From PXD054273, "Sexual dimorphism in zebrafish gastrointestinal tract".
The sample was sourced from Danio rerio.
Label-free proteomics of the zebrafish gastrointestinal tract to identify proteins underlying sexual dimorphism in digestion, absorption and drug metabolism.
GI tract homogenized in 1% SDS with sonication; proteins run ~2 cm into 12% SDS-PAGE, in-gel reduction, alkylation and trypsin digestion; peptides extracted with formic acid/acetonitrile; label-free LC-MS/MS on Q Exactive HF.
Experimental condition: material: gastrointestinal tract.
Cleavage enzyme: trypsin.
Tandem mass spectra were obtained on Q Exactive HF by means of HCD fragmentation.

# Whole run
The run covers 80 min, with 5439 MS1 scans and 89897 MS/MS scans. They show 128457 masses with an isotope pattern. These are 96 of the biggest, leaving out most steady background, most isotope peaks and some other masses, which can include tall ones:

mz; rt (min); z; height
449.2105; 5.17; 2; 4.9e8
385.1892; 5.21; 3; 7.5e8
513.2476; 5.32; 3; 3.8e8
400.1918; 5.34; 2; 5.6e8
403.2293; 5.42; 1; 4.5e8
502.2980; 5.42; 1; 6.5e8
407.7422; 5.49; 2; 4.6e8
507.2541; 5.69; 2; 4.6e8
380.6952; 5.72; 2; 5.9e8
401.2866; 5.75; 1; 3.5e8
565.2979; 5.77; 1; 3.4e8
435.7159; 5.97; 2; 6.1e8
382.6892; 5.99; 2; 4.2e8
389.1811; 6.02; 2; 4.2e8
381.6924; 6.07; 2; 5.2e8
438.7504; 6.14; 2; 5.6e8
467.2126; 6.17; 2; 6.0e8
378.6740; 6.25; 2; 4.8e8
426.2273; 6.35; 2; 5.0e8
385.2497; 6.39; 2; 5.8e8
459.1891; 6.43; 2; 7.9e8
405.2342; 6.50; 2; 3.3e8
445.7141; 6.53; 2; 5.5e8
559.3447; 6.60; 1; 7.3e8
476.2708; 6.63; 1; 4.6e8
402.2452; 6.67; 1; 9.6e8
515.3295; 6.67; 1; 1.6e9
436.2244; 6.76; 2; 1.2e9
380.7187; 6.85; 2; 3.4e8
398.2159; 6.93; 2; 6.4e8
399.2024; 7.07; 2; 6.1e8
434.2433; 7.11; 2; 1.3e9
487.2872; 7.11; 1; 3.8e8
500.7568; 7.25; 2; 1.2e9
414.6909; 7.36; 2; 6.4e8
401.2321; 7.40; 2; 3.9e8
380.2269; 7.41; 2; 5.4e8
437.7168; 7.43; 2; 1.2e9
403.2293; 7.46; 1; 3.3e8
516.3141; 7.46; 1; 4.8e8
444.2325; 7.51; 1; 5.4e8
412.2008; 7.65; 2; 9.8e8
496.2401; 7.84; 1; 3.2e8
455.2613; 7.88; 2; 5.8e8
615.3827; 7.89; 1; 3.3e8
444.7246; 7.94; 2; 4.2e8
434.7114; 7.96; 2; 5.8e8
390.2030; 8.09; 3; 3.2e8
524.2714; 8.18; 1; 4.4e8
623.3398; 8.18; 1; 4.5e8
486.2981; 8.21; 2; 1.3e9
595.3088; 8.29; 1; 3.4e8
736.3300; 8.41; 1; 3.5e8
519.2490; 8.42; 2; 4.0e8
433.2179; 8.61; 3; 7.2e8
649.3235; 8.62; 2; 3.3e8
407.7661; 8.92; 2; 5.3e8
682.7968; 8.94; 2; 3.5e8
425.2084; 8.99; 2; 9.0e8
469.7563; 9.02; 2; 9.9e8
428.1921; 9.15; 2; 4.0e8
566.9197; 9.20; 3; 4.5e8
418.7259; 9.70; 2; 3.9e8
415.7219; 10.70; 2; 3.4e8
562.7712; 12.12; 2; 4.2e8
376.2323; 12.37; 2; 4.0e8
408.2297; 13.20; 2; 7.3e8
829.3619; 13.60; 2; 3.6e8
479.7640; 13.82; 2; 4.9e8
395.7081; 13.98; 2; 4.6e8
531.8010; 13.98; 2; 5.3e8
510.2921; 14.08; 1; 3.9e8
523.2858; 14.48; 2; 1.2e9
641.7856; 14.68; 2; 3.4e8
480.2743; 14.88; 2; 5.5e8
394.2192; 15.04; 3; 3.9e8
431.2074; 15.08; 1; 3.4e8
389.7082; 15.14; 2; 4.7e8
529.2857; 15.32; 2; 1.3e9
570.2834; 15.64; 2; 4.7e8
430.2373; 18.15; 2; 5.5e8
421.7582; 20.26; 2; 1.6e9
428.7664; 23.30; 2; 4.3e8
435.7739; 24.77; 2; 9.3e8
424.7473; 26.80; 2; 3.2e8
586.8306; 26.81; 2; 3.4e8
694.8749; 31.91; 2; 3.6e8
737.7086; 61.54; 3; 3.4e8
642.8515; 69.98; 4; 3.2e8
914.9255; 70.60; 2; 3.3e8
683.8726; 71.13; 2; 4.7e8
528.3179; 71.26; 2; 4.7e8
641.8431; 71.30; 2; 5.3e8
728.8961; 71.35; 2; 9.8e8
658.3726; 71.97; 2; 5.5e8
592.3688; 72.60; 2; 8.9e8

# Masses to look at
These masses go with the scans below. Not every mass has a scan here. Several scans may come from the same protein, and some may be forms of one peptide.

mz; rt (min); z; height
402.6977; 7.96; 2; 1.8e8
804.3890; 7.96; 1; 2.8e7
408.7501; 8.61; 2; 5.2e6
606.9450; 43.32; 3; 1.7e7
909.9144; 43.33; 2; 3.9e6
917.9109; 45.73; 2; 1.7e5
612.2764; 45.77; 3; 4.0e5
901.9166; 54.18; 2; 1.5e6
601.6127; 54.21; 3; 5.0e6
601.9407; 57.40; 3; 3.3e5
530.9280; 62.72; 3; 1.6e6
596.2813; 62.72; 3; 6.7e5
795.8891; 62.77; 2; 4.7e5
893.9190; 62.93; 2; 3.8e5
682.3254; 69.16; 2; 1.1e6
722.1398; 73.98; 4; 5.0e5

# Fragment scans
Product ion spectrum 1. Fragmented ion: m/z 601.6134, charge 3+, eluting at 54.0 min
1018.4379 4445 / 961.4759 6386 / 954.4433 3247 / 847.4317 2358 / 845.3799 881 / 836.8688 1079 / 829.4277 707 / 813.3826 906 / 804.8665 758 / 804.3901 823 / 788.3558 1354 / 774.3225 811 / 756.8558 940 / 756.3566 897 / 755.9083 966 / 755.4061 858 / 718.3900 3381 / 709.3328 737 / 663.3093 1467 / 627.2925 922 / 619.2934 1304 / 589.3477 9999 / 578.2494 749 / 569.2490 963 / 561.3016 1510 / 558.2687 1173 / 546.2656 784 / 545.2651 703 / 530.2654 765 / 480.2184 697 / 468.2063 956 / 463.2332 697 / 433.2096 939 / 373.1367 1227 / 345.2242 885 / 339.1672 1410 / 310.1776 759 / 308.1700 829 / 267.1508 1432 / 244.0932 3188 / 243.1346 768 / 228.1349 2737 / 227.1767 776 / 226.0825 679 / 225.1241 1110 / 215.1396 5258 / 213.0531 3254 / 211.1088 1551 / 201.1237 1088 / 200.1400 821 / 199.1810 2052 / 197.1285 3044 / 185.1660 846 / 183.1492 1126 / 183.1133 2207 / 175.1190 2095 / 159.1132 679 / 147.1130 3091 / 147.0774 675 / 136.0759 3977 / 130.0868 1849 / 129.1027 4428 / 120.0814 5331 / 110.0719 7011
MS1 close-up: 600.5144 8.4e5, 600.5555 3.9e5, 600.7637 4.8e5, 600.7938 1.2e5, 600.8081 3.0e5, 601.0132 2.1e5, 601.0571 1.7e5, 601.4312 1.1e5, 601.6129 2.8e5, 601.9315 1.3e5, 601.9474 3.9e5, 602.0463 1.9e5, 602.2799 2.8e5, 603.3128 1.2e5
Marked peaks: 147.1130 [y1], 480.2184 [y4], 774.3225 [y6], 1018.4379 [y8], 578.2494 [y9++], 663.3093 [y11++], 788.3558 [y13++], 845.3799 [y14++], 228.1349 [b2], 129.1027 [y1-H2O], 130.0868 [y1-NH3], 954.4433 [y8-CH4SO], 569.2490 [y9-H2O++], 756.3566 [y13-CH4SO++], 813.3826 [y14-CH4SO++], 836.8688 [y14-NH3++], 211.1088 [b2-NH3], 433.2096 [b8-NH3++], 200.1400 [a2], 110.0719 [imm(H)], 120.0814 [imm(F)], 136.0759 [imm(Y)], 756.8558 [y13-CH4SO++ iso1]
Peptide: LNSYGIHPFYMGM(ox)EK (confidence 85%); else LNSYGIHPFYM(ox)GMEK (confidence 15%)
These differ only in where the modification sits.
Source protein: Sucrase-isomaltase, intestinal (si, A0AC58HWA7)

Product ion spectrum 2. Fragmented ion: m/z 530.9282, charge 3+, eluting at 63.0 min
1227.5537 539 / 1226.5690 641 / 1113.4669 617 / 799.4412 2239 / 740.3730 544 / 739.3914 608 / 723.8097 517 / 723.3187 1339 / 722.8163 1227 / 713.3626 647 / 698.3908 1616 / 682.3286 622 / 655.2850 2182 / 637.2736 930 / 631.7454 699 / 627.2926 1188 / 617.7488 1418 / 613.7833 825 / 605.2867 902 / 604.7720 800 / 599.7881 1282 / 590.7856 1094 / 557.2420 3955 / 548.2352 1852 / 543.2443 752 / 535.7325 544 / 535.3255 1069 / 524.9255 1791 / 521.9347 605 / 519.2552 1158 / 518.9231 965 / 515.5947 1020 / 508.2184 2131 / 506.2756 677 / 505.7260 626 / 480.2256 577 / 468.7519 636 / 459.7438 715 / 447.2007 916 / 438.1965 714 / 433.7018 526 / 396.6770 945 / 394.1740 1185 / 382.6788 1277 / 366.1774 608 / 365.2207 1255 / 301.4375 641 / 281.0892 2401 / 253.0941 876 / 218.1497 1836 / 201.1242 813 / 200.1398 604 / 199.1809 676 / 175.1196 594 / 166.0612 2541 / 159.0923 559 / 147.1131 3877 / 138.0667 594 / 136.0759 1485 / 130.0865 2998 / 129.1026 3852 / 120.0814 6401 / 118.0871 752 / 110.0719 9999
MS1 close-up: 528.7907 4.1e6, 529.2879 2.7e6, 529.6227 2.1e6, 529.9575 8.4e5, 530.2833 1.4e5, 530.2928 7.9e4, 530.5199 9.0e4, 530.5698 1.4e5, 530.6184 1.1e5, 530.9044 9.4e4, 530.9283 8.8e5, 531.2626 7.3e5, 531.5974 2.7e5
Marked peaks: 147.1131 [y1], 218.1497 [y2], 365.2207 [y3], 535.3255 [y5], 698.3908 [y6], 799.4412 [y7], 468.7519 [y8++], 713.3626 [y12++], 166.0612 [b1], 281.0892 [b2], 394.1740 [b3], 508.2184 [b4], 655.2850 [b5], 396.6770 [b6++], 447.2007 [b7++], 1113.4669 [b9], 557.2420 [b9++], 1226.5690 [b10], 613.7833 [b10++], 129.1026 [y1-H2O], 130.0865 [y1-NH3], 200.1398 [y2-H2O], 201.1242 [y2-NH3], 459.7438 [y8-H2O++], 637.2736 [b5-H2O], 438.1965 [b7-H2O++], 548.2352 [b9-H2O++], 604.7720 [b10-H2O++], 138.0667 [a1], 253.0941 [a2], 366.1774 [a3], 627.2926 [a5], 524.9255 [precursor-H2O+++], 110.0719 [imm(H)], 120.0814 [imm(F)], 136.0759 [imm(Y)]
Peptide: (fo)-HDLNFHTYGLFAK (confidence 85%)
Source protein: Sucrase-isomaltase, intestinal (si, A0AC58HWA7)

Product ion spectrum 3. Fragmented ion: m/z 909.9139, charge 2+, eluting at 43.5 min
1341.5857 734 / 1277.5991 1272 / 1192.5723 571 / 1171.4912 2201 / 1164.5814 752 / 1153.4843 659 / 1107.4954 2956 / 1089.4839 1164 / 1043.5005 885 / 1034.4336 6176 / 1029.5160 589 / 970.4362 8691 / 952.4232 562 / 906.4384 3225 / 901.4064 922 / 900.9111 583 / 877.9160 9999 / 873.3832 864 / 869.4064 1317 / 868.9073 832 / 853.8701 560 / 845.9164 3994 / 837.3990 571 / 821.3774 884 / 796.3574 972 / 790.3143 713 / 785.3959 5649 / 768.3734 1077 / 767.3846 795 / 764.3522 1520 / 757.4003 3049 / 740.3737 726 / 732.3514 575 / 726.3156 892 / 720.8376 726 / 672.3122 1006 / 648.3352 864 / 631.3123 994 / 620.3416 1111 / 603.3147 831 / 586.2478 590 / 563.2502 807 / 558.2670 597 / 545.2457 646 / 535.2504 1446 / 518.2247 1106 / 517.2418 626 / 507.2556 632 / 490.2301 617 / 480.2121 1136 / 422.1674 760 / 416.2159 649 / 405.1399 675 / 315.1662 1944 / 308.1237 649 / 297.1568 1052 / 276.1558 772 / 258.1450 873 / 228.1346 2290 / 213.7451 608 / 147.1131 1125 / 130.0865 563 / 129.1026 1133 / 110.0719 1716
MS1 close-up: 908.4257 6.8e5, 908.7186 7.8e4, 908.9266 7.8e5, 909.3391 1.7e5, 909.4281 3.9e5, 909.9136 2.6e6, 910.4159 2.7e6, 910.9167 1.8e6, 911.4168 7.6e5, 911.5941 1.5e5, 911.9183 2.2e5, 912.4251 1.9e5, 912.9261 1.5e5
Against scan 1, the neutral mass is about 15.99 Da heavier. Shared peaks include scan 1's b2, y1 and y4. Moved by the same mass, divided by the ion's charge: scan 1's y6 to 790.3143, y8 to 1034.4336, y9++ to 586.2478, y13++ to 796.3574.
Marked peaks: 147.1131 [y1], 276.1558 [y2], 480.2121 [y4], 790.3143 [y6], 1034.4336 [y8], 1171.4912 [y9], 586.2478 [y9++], 1341.5857 [y11], 796.3574 [y13++], 228.1346 [b2], 315.1662 [b3], 535.2504 [b5], 648.3352 [b6], 785.3959 [b7], 1029.5160 [b9], 1192.5723 [b10], 129.1026 [y1-H2O], 130.0865 [y1-NH3], 258.1450 [y2-H2O], 416.2159 [y4-CH4SO], 563.2502 [y5-CH4SO], 726.3156 [y6-CH4SO], 873.3832 [y7-CH4SO], 970.4362 [y8-CH4SO], 1107.4954 [y9-CH4SO], 1153.4843 [y9-H2O], 1277.5991 [y11-CH4SO], 764.3522 [y13-CH4SO++], 297.1568 [b3-H2O], 517.2418 [b5-H2O], 518.2247 [b5-NH3], 631.3123 [b6-NH3], 767.3846 [b7-H2O], 768.3734 [b7-NH3], 507.2556 [a5], 620.3416 [a6], 757.4003 [a7], 1164.5814 [a10], 877.9160 [precursor-CH4SO++], 900.9111 [precursor-H2O++], 901.4064 [precursor-NH3++], 308.1237 [int. SYG], 422.1674 [int. NSYG], 110.0719 [imm(H)]
Peptide: LNSYGIHPFYM(ox)GM(ox)EK (confidence 99%)
Source protein: Sucrase-isomaltase, intestinal (si, A0AC58HWA7)

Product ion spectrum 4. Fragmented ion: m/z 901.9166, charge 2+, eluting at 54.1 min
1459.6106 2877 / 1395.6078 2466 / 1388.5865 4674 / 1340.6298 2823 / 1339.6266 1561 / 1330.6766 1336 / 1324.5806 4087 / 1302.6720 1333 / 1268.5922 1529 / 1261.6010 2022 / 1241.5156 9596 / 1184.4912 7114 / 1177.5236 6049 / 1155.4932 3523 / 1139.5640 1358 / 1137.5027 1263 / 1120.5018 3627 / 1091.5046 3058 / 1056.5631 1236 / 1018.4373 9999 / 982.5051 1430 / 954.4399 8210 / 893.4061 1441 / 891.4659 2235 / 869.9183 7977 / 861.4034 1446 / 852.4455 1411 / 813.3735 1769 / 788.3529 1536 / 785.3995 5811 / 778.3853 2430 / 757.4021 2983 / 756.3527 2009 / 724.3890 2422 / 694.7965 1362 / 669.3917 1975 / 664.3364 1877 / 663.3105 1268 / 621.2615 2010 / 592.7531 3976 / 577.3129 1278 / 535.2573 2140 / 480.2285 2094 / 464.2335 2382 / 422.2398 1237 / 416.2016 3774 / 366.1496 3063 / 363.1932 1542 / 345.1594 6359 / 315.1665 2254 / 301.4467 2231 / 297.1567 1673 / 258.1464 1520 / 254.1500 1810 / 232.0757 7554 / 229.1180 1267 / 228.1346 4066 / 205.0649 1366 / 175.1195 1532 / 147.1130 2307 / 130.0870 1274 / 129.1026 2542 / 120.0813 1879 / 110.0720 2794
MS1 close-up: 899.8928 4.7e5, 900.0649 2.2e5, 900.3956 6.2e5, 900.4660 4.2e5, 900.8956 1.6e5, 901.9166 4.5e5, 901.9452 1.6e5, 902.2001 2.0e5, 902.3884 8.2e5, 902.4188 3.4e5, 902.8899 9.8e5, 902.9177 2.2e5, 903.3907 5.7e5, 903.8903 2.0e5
The same neutral mass as scan 1, in a different charge state and at about the same time. A modification may sit on another residue here, which would move the fragments between the two sites. The peaks in common include that scan's b2, y1, y8, y11++ and y13++.
Marked peaks: 147.1130 [y1], 1018.4373 [y8], 1155.4932 [y9], 1268.5922 [y10], 663.3105 [y11++], 788.3529 [y13++], 228.1346 [b2], 315.1665 [b3], 535.2573 [b5], 785.3995 [b7], 1339.6266 [b11], 129.1026 [y1-H2O], 130.0870 [y1-NH3], 258.1464 [y2-H2O], 954.4399 [y8-CH4SO], 1091.5046 [y9-CH4SO], 1137.5027 [y9-H2O], 1261.6010 [y11-CH4SO], 756.3527 [y13-CH4SO++], 297.1567 [b3-H2O], 757.4021 [a7], 869.9183 [precursor-CH4SO++], 893.4061 [precursor-NH3++], 110.0720 [imm(H)], 120.0813 [imm(F)]
Peptide: LNSYGIHPFYM(ox)GMEK (confidence 80%); else LNSYGIHPFYMGM(ox)EK (confidence 15%)
These differ only in where the modification sits.
Source protein: Sucrase-isomaltase, intestinal (si, A0AC58HWA7)
Probable co-eluting peptide: AC(cam)IAFGPGEDM(ox)FESTR, charge 2, m/z 902.39; its peaks: 175.1195 [y1], 232.0757 [b2], 345.1594 [b3], 1184.4912 [y10], 1241.5156 [y11], 1388.5865 [y12], 1459.6106 [y13]

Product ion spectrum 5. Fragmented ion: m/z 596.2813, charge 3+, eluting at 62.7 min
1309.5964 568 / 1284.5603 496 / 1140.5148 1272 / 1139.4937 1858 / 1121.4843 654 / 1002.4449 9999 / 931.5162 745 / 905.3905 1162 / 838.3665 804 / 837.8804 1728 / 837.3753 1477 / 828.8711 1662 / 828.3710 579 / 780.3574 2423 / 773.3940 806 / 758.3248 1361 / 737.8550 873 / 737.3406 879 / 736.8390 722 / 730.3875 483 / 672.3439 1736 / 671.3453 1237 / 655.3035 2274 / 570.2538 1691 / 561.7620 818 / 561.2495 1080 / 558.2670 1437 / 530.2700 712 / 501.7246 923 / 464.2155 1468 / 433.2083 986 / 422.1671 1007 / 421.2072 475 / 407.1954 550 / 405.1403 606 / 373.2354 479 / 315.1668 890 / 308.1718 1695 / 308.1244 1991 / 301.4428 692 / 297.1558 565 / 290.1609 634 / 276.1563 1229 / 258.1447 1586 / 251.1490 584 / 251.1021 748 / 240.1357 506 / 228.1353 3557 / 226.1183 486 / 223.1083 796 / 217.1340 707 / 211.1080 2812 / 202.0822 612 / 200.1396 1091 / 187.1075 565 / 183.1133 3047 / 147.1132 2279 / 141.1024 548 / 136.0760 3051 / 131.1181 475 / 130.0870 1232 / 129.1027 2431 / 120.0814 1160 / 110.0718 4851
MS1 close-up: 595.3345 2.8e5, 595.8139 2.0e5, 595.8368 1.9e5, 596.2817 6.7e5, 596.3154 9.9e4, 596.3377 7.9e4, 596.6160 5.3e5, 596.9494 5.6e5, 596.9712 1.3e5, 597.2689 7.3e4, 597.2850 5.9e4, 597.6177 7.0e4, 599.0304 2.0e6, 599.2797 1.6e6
Compared with scan 1, the neutral mass is about 16.00 Da lighter. Recurring here: that scan's b2 and y1. Shifted by that mass, divided by the ion's charge: scan 1's y4 to 464.2155, y6 to 758.3248, y8 to 1002.4449, y9++ to 570.2538, y11++ to 655.3035.
Marked peaks: 147.1132 [y1], 276.1563 [y2], 407.1954 [y3], 464.2155 [y4], 758.3248 [y6], 905.3905 [y7], 1002.4449 [y8], 501.7246 [y8++], 1139.4937 [y9], 570.2538 [y9++], 1309.5964 [y11], 655.3035 [y11++], 736.8390 [y12++], 780.3574 [y13++], 837.3753 [y14++], 228.1353 [b2], 315.1668 [b3], 129.1027 [y1-H2O], 130.0870 [y1-NH3], 258.1447 [y2-H2O], 1121.4843 [y9-H2O], 561.2495 [y9-H2O++], 828.3710 [y14-H2O++], 828.8711 [y14-NH3++], 211.1080 [b2-NH3], 297.1558 [b3-H2O], 433.2083 [b8-NH3++], 200.1396 [a2], 202.0822 [int. NS], 223.1083 [int. SY-CO], 251.1021 [int. SY], 251.1490 [int. IH], 308.1244 [int. SYG], 308.1718 [int. GIH], 421.2072 [int. SYGI], 422.1671 [int. NSYG], 110.0718 [imm(H)], 120.0814 [imm(F)], 136.0760 [imm(Y)], 737.3406 [y12++ iso1], 837.8804 [y14++ iso1]
Peptide: LNSYGIHPFYMGMEK (confidence 99%)
Source protein: Sucrase-isomaltase, intestinal (si, A0AC58HWA7)

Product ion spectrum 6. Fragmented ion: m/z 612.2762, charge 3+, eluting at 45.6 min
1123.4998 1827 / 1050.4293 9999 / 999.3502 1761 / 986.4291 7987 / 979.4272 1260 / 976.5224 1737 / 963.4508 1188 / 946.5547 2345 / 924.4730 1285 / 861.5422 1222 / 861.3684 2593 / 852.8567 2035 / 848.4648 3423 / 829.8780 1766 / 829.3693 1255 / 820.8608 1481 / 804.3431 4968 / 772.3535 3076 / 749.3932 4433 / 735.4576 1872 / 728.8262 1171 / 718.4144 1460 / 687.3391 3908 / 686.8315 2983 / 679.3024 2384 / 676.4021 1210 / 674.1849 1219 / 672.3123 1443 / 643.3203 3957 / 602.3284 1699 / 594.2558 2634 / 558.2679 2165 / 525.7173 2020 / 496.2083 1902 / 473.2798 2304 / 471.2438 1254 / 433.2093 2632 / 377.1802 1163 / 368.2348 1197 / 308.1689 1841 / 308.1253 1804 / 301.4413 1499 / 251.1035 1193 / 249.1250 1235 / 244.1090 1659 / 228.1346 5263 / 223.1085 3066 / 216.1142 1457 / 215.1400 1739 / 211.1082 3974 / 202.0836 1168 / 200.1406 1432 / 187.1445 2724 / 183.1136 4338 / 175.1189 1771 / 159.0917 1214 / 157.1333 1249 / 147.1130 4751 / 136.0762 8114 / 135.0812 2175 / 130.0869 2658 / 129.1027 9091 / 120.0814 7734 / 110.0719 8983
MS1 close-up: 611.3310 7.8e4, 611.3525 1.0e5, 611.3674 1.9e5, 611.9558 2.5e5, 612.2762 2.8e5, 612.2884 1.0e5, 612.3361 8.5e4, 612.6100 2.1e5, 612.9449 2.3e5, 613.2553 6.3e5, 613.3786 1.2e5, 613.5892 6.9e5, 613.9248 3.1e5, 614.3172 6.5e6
Against scan 3, this peptide measures about 15.99 Da heavier. The peaks in common include that scan's b2 and y1. Shifted by that mass, divided by the ion's charge: that scan's y4 to 496.2083, y8 to 1050.4293, y13++ to 804.3431.
Marked peaks: 147.1130 [y1], 496.2083 [y4], 1050.4293 [y8], 525.7173 [y8++], 679.3024 [y11++], 804.3431 [y13++], 861.3684 [y14++], 228.1346 [b2], 129.1027 [y1-H2O], 130.0869 [y1-NH3], 986.4291 [y8-CH4SO], 772.3535 [y13-CH4SO++], 829.3693 [y14-CH4SO++], 852.8567 [y14-NH3++], 211.1082 [b2-NH3], 200.1406 [a2], 202.0836 [int. NS], 223.1085 [int. SY-CO], 251.1035 [int. SY], 308.1253 [int. SYG], 110.0719 [imm(H)], 120.0814 [imm(F)], 136.0762 [imm(Y)], 829.8780 [y14-CH4SO++ iso1]
Peptide: LNSYGIHPFYM(ox)GM(diox)EK (confidence 85%)
Source protein: Sucrase-isomaltase, intestinal (si, A0AC58HWA7)

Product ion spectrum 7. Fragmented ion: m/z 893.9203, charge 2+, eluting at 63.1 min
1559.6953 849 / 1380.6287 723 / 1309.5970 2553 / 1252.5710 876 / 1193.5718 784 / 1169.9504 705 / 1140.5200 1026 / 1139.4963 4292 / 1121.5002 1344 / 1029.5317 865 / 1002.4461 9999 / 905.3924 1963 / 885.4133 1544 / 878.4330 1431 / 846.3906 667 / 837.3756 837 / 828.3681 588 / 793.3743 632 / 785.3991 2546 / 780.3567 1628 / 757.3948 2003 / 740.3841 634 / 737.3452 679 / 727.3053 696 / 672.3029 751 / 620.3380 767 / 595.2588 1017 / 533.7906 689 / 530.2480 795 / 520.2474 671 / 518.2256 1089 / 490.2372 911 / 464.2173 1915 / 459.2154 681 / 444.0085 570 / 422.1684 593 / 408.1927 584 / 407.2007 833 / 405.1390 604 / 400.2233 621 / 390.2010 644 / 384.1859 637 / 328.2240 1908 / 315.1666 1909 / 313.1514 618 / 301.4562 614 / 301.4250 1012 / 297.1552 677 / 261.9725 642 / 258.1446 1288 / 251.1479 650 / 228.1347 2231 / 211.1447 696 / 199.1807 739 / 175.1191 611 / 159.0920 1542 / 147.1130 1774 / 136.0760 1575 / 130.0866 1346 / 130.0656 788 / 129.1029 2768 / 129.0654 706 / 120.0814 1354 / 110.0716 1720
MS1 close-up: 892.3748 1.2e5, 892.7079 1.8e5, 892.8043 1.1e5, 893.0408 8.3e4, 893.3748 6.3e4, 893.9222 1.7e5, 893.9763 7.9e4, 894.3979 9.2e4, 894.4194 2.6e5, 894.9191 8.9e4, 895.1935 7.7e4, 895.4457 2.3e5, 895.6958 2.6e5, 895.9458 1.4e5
Same neutral mass as scan 5, at another charge and at about the same time. The peaks in common include scan 5's y3, y4, y7, y8, y9, y11, y13++ and y14++.
Marked peaks: 147.1130 [y1], 407.2007 [y3], 464.2173 [y4], 595.2588 [y5], 905.3924 [y7], 1002.4461 [y8], 1139.4963 [y9], 1252.5710 [y10], 1309.5970 [y11], 1559.6953 [y13], 780.3567 [y13++], 837.3756 [y14++], 228.1347 [b2], 315.1666 [b3], 785.3991 [b7], 1029.5317 [b9], 1380.6287 [b12], 129.1029 [y1-H2O], 130.0866 [y1-NH3], 258.1446 [y2-H2O], 1121.5002 [y9-H2O], 828.3681 [y14-H2O++], 297.1552 [b3-H2O], 518.2256 [b5-NH3], 757.3948 [a7], 885.4133 [precursor-NH3++], 408.1927 [int. PFY], 422.1684 [int. NSYG], 110.0716 [imm(H)], 120.0814 [imm(F)], 136.0760 [imm(Y)]
Peptide: LNSYGIHPFYMGMEK (confidence 99%)
Source protein: Sucrase-isomaltase, intestinal (si, A0AC58HWA7)

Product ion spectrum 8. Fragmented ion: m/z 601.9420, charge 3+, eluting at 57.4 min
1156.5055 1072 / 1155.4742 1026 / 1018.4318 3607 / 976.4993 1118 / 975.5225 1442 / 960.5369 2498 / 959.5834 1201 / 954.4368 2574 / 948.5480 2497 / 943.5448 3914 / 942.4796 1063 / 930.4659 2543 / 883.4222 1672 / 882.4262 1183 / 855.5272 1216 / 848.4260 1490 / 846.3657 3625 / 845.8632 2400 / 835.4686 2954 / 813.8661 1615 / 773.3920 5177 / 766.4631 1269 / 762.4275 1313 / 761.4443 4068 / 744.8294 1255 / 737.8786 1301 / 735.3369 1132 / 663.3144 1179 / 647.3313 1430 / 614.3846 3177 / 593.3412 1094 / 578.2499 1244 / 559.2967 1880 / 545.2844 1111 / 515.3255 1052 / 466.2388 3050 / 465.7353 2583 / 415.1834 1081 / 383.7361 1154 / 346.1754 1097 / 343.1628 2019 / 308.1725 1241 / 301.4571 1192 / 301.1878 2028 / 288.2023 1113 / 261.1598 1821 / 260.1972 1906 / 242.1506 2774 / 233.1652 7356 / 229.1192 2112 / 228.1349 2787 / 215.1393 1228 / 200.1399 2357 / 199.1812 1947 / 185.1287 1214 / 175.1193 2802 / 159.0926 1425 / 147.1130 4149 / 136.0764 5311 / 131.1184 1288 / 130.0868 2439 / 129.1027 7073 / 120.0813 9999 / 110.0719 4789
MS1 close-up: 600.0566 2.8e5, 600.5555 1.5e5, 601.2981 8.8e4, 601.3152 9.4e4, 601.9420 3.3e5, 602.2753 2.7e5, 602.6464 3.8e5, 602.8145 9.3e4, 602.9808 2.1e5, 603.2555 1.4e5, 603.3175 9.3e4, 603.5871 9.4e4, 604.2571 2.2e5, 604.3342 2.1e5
Against scan 1, this peptide measures about 0.99 Da heavier. Shared peaks include that scan's y1, y8, y9++ and y11++. Shifted by that mass, divided by the ion's charge: that scan's b2 to 229.1192, y14++ to 845.8632.
Marked peaks: 147.1130 [y1], 1018.4318 [y8], 1155.4742 [y9], 578.2499 [y9++], 663.3144 [y11++], 744.8294 [y12++], 845.8632 [y14++], 229.1192 [b2], 883.4222 [b8], 129.1027 [y1-H2O], 130.0868 [y1-NH3], 954.4368 [y8-CH4SO], 813.8661 [y14-CH4SO++], 308.1725 [int. GIH], 110.0719 [imm(H)], 120.0813 [imm(F)], 136.0764 [imm(Y)], 846.3657 [y14++ iso1]
Peptide: LN(deam)SYGIHPFYM(ox)GMEK (confidence 70%); else LN(deam)SYGIHPFYMGM(ox)EK (confidence 25%)
These differ only in where the modification sits.
Source protein: Sucrase-isomaltase, intestinal (si, A0AC58HWA7)

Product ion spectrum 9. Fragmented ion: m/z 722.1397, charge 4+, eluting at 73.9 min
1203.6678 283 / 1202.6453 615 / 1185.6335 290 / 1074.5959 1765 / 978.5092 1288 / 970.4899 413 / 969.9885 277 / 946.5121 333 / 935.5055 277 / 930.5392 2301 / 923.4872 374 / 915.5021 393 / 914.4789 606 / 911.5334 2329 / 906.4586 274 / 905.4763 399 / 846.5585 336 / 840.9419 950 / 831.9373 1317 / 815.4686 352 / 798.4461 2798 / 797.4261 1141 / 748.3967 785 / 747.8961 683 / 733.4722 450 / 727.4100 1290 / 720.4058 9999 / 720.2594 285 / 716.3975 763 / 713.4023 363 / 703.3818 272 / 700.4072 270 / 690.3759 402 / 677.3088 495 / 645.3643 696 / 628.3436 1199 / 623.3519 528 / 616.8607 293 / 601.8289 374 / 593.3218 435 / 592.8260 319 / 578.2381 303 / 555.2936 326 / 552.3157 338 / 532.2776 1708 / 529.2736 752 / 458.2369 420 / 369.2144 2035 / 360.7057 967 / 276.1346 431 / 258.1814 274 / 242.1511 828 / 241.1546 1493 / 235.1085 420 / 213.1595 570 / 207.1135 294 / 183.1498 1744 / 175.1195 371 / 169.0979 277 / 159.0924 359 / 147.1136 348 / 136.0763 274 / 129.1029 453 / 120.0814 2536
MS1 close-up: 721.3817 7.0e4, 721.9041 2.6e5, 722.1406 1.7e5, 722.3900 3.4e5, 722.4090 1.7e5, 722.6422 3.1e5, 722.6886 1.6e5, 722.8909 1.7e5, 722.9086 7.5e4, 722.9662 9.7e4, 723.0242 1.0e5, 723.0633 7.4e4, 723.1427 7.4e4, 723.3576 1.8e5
Marked peaks: 175.1195 [y1], 552.3157 [y4], 623.3519 [y5], 720.4058 [y6], 360.7057 [y6++], 930.5392 [y8], 733.4722 [b7], 846.5585 [b8], 616.8607 [b12++], 690.3759 [b13++], 747.8961 [b14++], 797.4261 [b15++], 840.9419 [b16++], 914.4789 [b17++], 978.5092 [b18++], 703.3818 [y6-NH3], 831.9373 [b16-H2O++], 905.4763 [b17-H2O++], 969.9885 [b18-NH3++], 169.0979 [int. PA], 207.1135 [int. SF-CO], 235.1085 [int. SF], 276.1346 [int. FQ], 120.0814 [imm(F)], 136.0763 [imm(Y)], 748.3967 [b14++ iso1], 970.4899 [b18-NH3++ iso1]
Peptide: KAHGILLLNSNAM(ox)DVSFQPIPALTYR (confidence 99%)
Source protein: Sucrase-isomaltase, intestinal (si, A0AC58HWA7)

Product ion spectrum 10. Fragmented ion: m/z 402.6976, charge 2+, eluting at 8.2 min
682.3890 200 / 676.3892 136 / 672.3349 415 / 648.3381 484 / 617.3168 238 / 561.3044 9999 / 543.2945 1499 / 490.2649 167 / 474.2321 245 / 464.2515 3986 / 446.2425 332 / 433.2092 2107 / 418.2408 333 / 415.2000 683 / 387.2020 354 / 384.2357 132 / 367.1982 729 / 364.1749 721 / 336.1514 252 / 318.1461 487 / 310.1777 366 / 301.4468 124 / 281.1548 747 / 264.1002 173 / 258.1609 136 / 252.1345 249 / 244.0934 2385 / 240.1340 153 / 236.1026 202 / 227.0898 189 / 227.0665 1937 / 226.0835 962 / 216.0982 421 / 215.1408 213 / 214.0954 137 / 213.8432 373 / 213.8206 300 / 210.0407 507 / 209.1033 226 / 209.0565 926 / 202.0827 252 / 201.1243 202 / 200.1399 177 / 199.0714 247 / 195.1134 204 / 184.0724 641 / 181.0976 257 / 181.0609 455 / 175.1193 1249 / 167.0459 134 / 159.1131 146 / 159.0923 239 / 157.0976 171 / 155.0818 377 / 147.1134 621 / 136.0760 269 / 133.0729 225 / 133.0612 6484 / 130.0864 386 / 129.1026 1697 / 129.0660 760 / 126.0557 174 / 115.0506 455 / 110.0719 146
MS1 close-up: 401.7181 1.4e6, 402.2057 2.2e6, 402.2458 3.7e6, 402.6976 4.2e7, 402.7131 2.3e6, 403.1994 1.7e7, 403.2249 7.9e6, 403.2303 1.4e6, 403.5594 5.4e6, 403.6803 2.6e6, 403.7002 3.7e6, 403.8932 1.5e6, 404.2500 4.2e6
Marked peaks: 147.1134 [y1], 310.1777 [y2], 367.1982 [y3], 464.2515 [y4], 561.3044 [y5], 281.1548 [y5++], 244.0934 [b2], 129.1026 [y1-H2O], 130.0864 [y1-NH3], 446.2425 [y4-H2O], 672.3349 [y6-NH3], 226.0835 [b2-H2O], 227.0665 [b2-NH3], 216.0982 [a2], 155.0818 [int. PG], 195.1134 [int. PP], 252.1345 [int. PPG], 318.1461 [int. PGY], 415.2000 [int. PPGY], 136.0760 [imm(Y)]
Peptide: DQPPGYK (confidence 90%)
Source protein: Sucrase-isomaltase, intestinal (si, A0AC58HWA7)

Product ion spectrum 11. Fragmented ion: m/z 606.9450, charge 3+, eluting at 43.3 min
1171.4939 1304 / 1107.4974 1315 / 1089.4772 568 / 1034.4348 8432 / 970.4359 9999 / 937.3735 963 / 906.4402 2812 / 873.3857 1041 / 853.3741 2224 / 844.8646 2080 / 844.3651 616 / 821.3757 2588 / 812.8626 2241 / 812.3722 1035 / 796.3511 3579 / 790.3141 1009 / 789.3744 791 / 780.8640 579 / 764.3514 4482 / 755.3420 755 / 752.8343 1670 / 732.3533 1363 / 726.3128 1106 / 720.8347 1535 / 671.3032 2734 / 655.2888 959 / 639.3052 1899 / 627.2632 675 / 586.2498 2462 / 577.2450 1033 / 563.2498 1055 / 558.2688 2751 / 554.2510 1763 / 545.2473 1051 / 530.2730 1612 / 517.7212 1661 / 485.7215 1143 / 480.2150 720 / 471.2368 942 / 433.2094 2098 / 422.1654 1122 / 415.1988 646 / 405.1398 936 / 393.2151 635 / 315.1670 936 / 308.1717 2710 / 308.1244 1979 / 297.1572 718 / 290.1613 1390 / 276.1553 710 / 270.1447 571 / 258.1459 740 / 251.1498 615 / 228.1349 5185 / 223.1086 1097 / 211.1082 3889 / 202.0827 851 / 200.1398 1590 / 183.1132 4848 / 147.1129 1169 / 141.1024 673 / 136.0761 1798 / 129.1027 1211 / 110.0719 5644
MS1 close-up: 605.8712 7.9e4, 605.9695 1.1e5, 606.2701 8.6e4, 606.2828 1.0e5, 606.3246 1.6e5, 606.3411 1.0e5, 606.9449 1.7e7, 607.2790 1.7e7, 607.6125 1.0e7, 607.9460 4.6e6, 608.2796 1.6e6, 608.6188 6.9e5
The same neutral mass as scan 3, at another charge and at about the same time. The peaks in common include scan 3's y1, y2, y4, y6, y8, y9, y9++ and y13++.
Marked peaks: 147.1129 [y1], 276.1553 [y2], 480.2150 [y4], 790.3141 [y6], 937.3735 [y7], 1034.4348 [y8], 517.7212 [y8++], 1171.4939 [y9], 586.2498 [y9++], 671.3032 [y11++], 752.8343 [y12++], 796.3511 [y13++], 853.3741 [y14++], 228.1349 [b2], 315.1670 [b3], 129.1027 [y1-H2O], 258.1459 [y2-H2O], 563.2498 [y5-CH4SO], 726.3128 [y6-CH4SO], 873.3857 [y7-CH4SO], 970.4359 [y8-CH4SO], 485.7215 [y8-CH4SO++], 1107.4974 [y9-CH4SO], 554.2510 [y9-CH4SO++], 577.2450 [y9-H2O++], 639.3052 [y11-CH4SO++], 720.8347 [y12-CH4SO++], 764.3514 [y13-CH4SO++], 821.3757 [y14-CH4SO++], 844.3651 [y14-H2O++], 844.8646 [y14-NH3++], 211.1082 [b2-NH3], 297.1572 [b3-H2O], 200.1398 [a2], 202.0827 [int. NS], 251.1498 [int. IH], 308.1244 [int. SYG], 308.1717 [int. GIH], 422.1654 [int. NSYG], 471.2368 [int. YGIH], 110.0719 [imm(H)], 136.0761 [imm(Y)]
Peptide: LNSYGIHPFYM(ox)GM(ox)EK (confidence 99%)
Source protein: Sucrase-isomaltase, intestinal (si, A0AC58HWA7)

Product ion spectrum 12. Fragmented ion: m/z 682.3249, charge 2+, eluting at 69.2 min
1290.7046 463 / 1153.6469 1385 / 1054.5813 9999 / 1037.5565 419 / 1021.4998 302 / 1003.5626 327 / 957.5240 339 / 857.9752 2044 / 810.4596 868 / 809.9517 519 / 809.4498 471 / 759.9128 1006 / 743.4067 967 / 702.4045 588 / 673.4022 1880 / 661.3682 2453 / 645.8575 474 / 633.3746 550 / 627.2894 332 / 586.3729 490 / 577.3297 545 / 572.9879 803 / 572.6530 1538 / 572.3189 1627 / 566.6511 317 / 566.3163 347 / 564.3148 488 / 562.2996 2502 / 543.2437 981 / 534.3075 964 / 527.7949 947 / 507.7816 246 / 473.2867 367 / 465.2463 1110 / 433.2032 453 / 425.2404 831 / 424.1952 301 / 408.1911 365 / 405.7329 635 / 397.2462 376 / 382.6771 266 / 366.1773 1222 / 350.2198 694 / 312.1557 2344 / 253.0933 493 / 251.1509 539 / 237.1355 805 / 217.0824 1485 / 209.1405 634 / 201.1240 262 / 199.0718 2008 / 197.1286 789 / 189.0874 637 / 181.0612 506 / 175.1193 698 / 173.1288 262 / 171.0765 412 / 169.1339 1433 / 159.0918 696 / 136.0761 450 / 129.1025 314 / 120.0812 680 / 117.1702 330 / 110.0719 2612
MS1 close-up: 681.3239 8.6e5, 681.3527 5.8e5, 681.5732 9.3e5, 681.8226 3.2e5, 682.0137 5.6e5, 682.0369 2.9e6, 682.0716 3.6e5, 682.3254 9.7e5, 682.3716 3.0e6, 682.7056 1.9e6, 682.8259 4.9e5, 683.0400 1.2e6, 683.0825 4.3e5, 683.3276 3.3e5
Marked peaks: 253.0933 [b2], 366.1773 [b3], 627.2894 [b5], 382.6771 [b6++], 433.2032 [b7++], 543.2437 [b9++], 424.1952 [b7-H2O++], 110.0719 [imm(H)], 120.0812 [imm(F)], 136.0761 [imm(Y)]
Peptide: HDLNFHTYGLF (confidence 65%)
Source protein: Sucrase-isomaltase, intestinal (si, A0AC58HWA7), if the peptide is right

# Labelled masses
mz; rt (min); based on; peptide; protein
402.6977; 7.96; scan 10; DQPPGYK; Sucrase-isomaltase, intestinal (A0AC58HWA7)
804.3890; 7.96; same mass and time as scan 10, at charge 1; DQPPGYK; Sucrase-isomaltase, intestinal (A0AC58HWA7)
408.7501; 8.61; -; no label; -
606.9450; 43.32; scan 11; LNSYGIHPFYM(ox)GM(ox)EK; Sucrase-isomaltase, intestinal (A0AC58HWA7)
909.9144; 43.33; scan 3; LNSYGIHPFYM(ox)GM(ox)EK; Sucrase-isomaltase, intestinal (A0AC58HWA7)
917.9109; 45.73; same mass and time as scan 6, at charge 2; LNSYGIHPFYM(ox)GM(diox)EK; Sucrase-isomaltase, intestinal (A0AC58HWA7)
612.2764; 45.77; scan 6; LNSYGIHPFYM(ox)GM(diox)EK; Sucrase-isomaltase, intestinal (A0AC58HWA7)
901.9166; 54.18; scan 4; LNSYGIHPFYM(ox)GMEK (site uncertain); Sucrase-isomaltase, intestinal (A0AC58HWA7)
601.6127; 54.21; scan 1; LNSYGIHPFYMGM(ox)EK (site uncertain); Sucrase-isomaltase, intestinal (A0AC58HWA7)
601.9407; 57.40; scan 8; LN(deam)SYGIHPFYM(ox)GMEK (site uncertain); Sucrase-isomaltase, intestinal (A0AC58HWA7)
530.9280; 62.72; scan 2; (fo)-HDLNFHTYGLFAK; Sucrase-isomaltase, intestinal (A0AC58HWA7)
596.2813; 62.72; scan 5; LNSYGIHPFYMGMEK; Sucrase-isomaltase, intestinal (A0AC58HWA7)
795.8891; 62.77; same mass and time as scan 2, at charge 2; (fo)-HDLNFHTYGLFAK; Sucrase-isomaltase, intestinal (A0AC58HWA7)
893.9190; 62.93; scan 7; LNSYGIHPFYMGMEK; Sucrase-isomaltase, intestinal (A0AC58HWA7)
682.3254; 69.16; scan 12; HDLNFHTYGLF (uncertain); Sucrase-isomaltase, intestinal (A0AC58HWA7), if the peptide is right
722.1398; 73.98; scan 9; KAHGILLLNSNAM(ox)DVSFQPIPALTYR; Sucrase-isomaltase, intestinal (A0AC58HWA7)

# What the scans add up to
- Scans 1, 2, 3, 4, 5, 6, 7, 8, 9, 10 and 11: 4 peptides of Sucrase-isomaltase, intestinal (si, A0AC58HWA7). These scans cover residues 1102-1136 and 1139-1164 of its 1809 residues. Scan 12 may belong here too.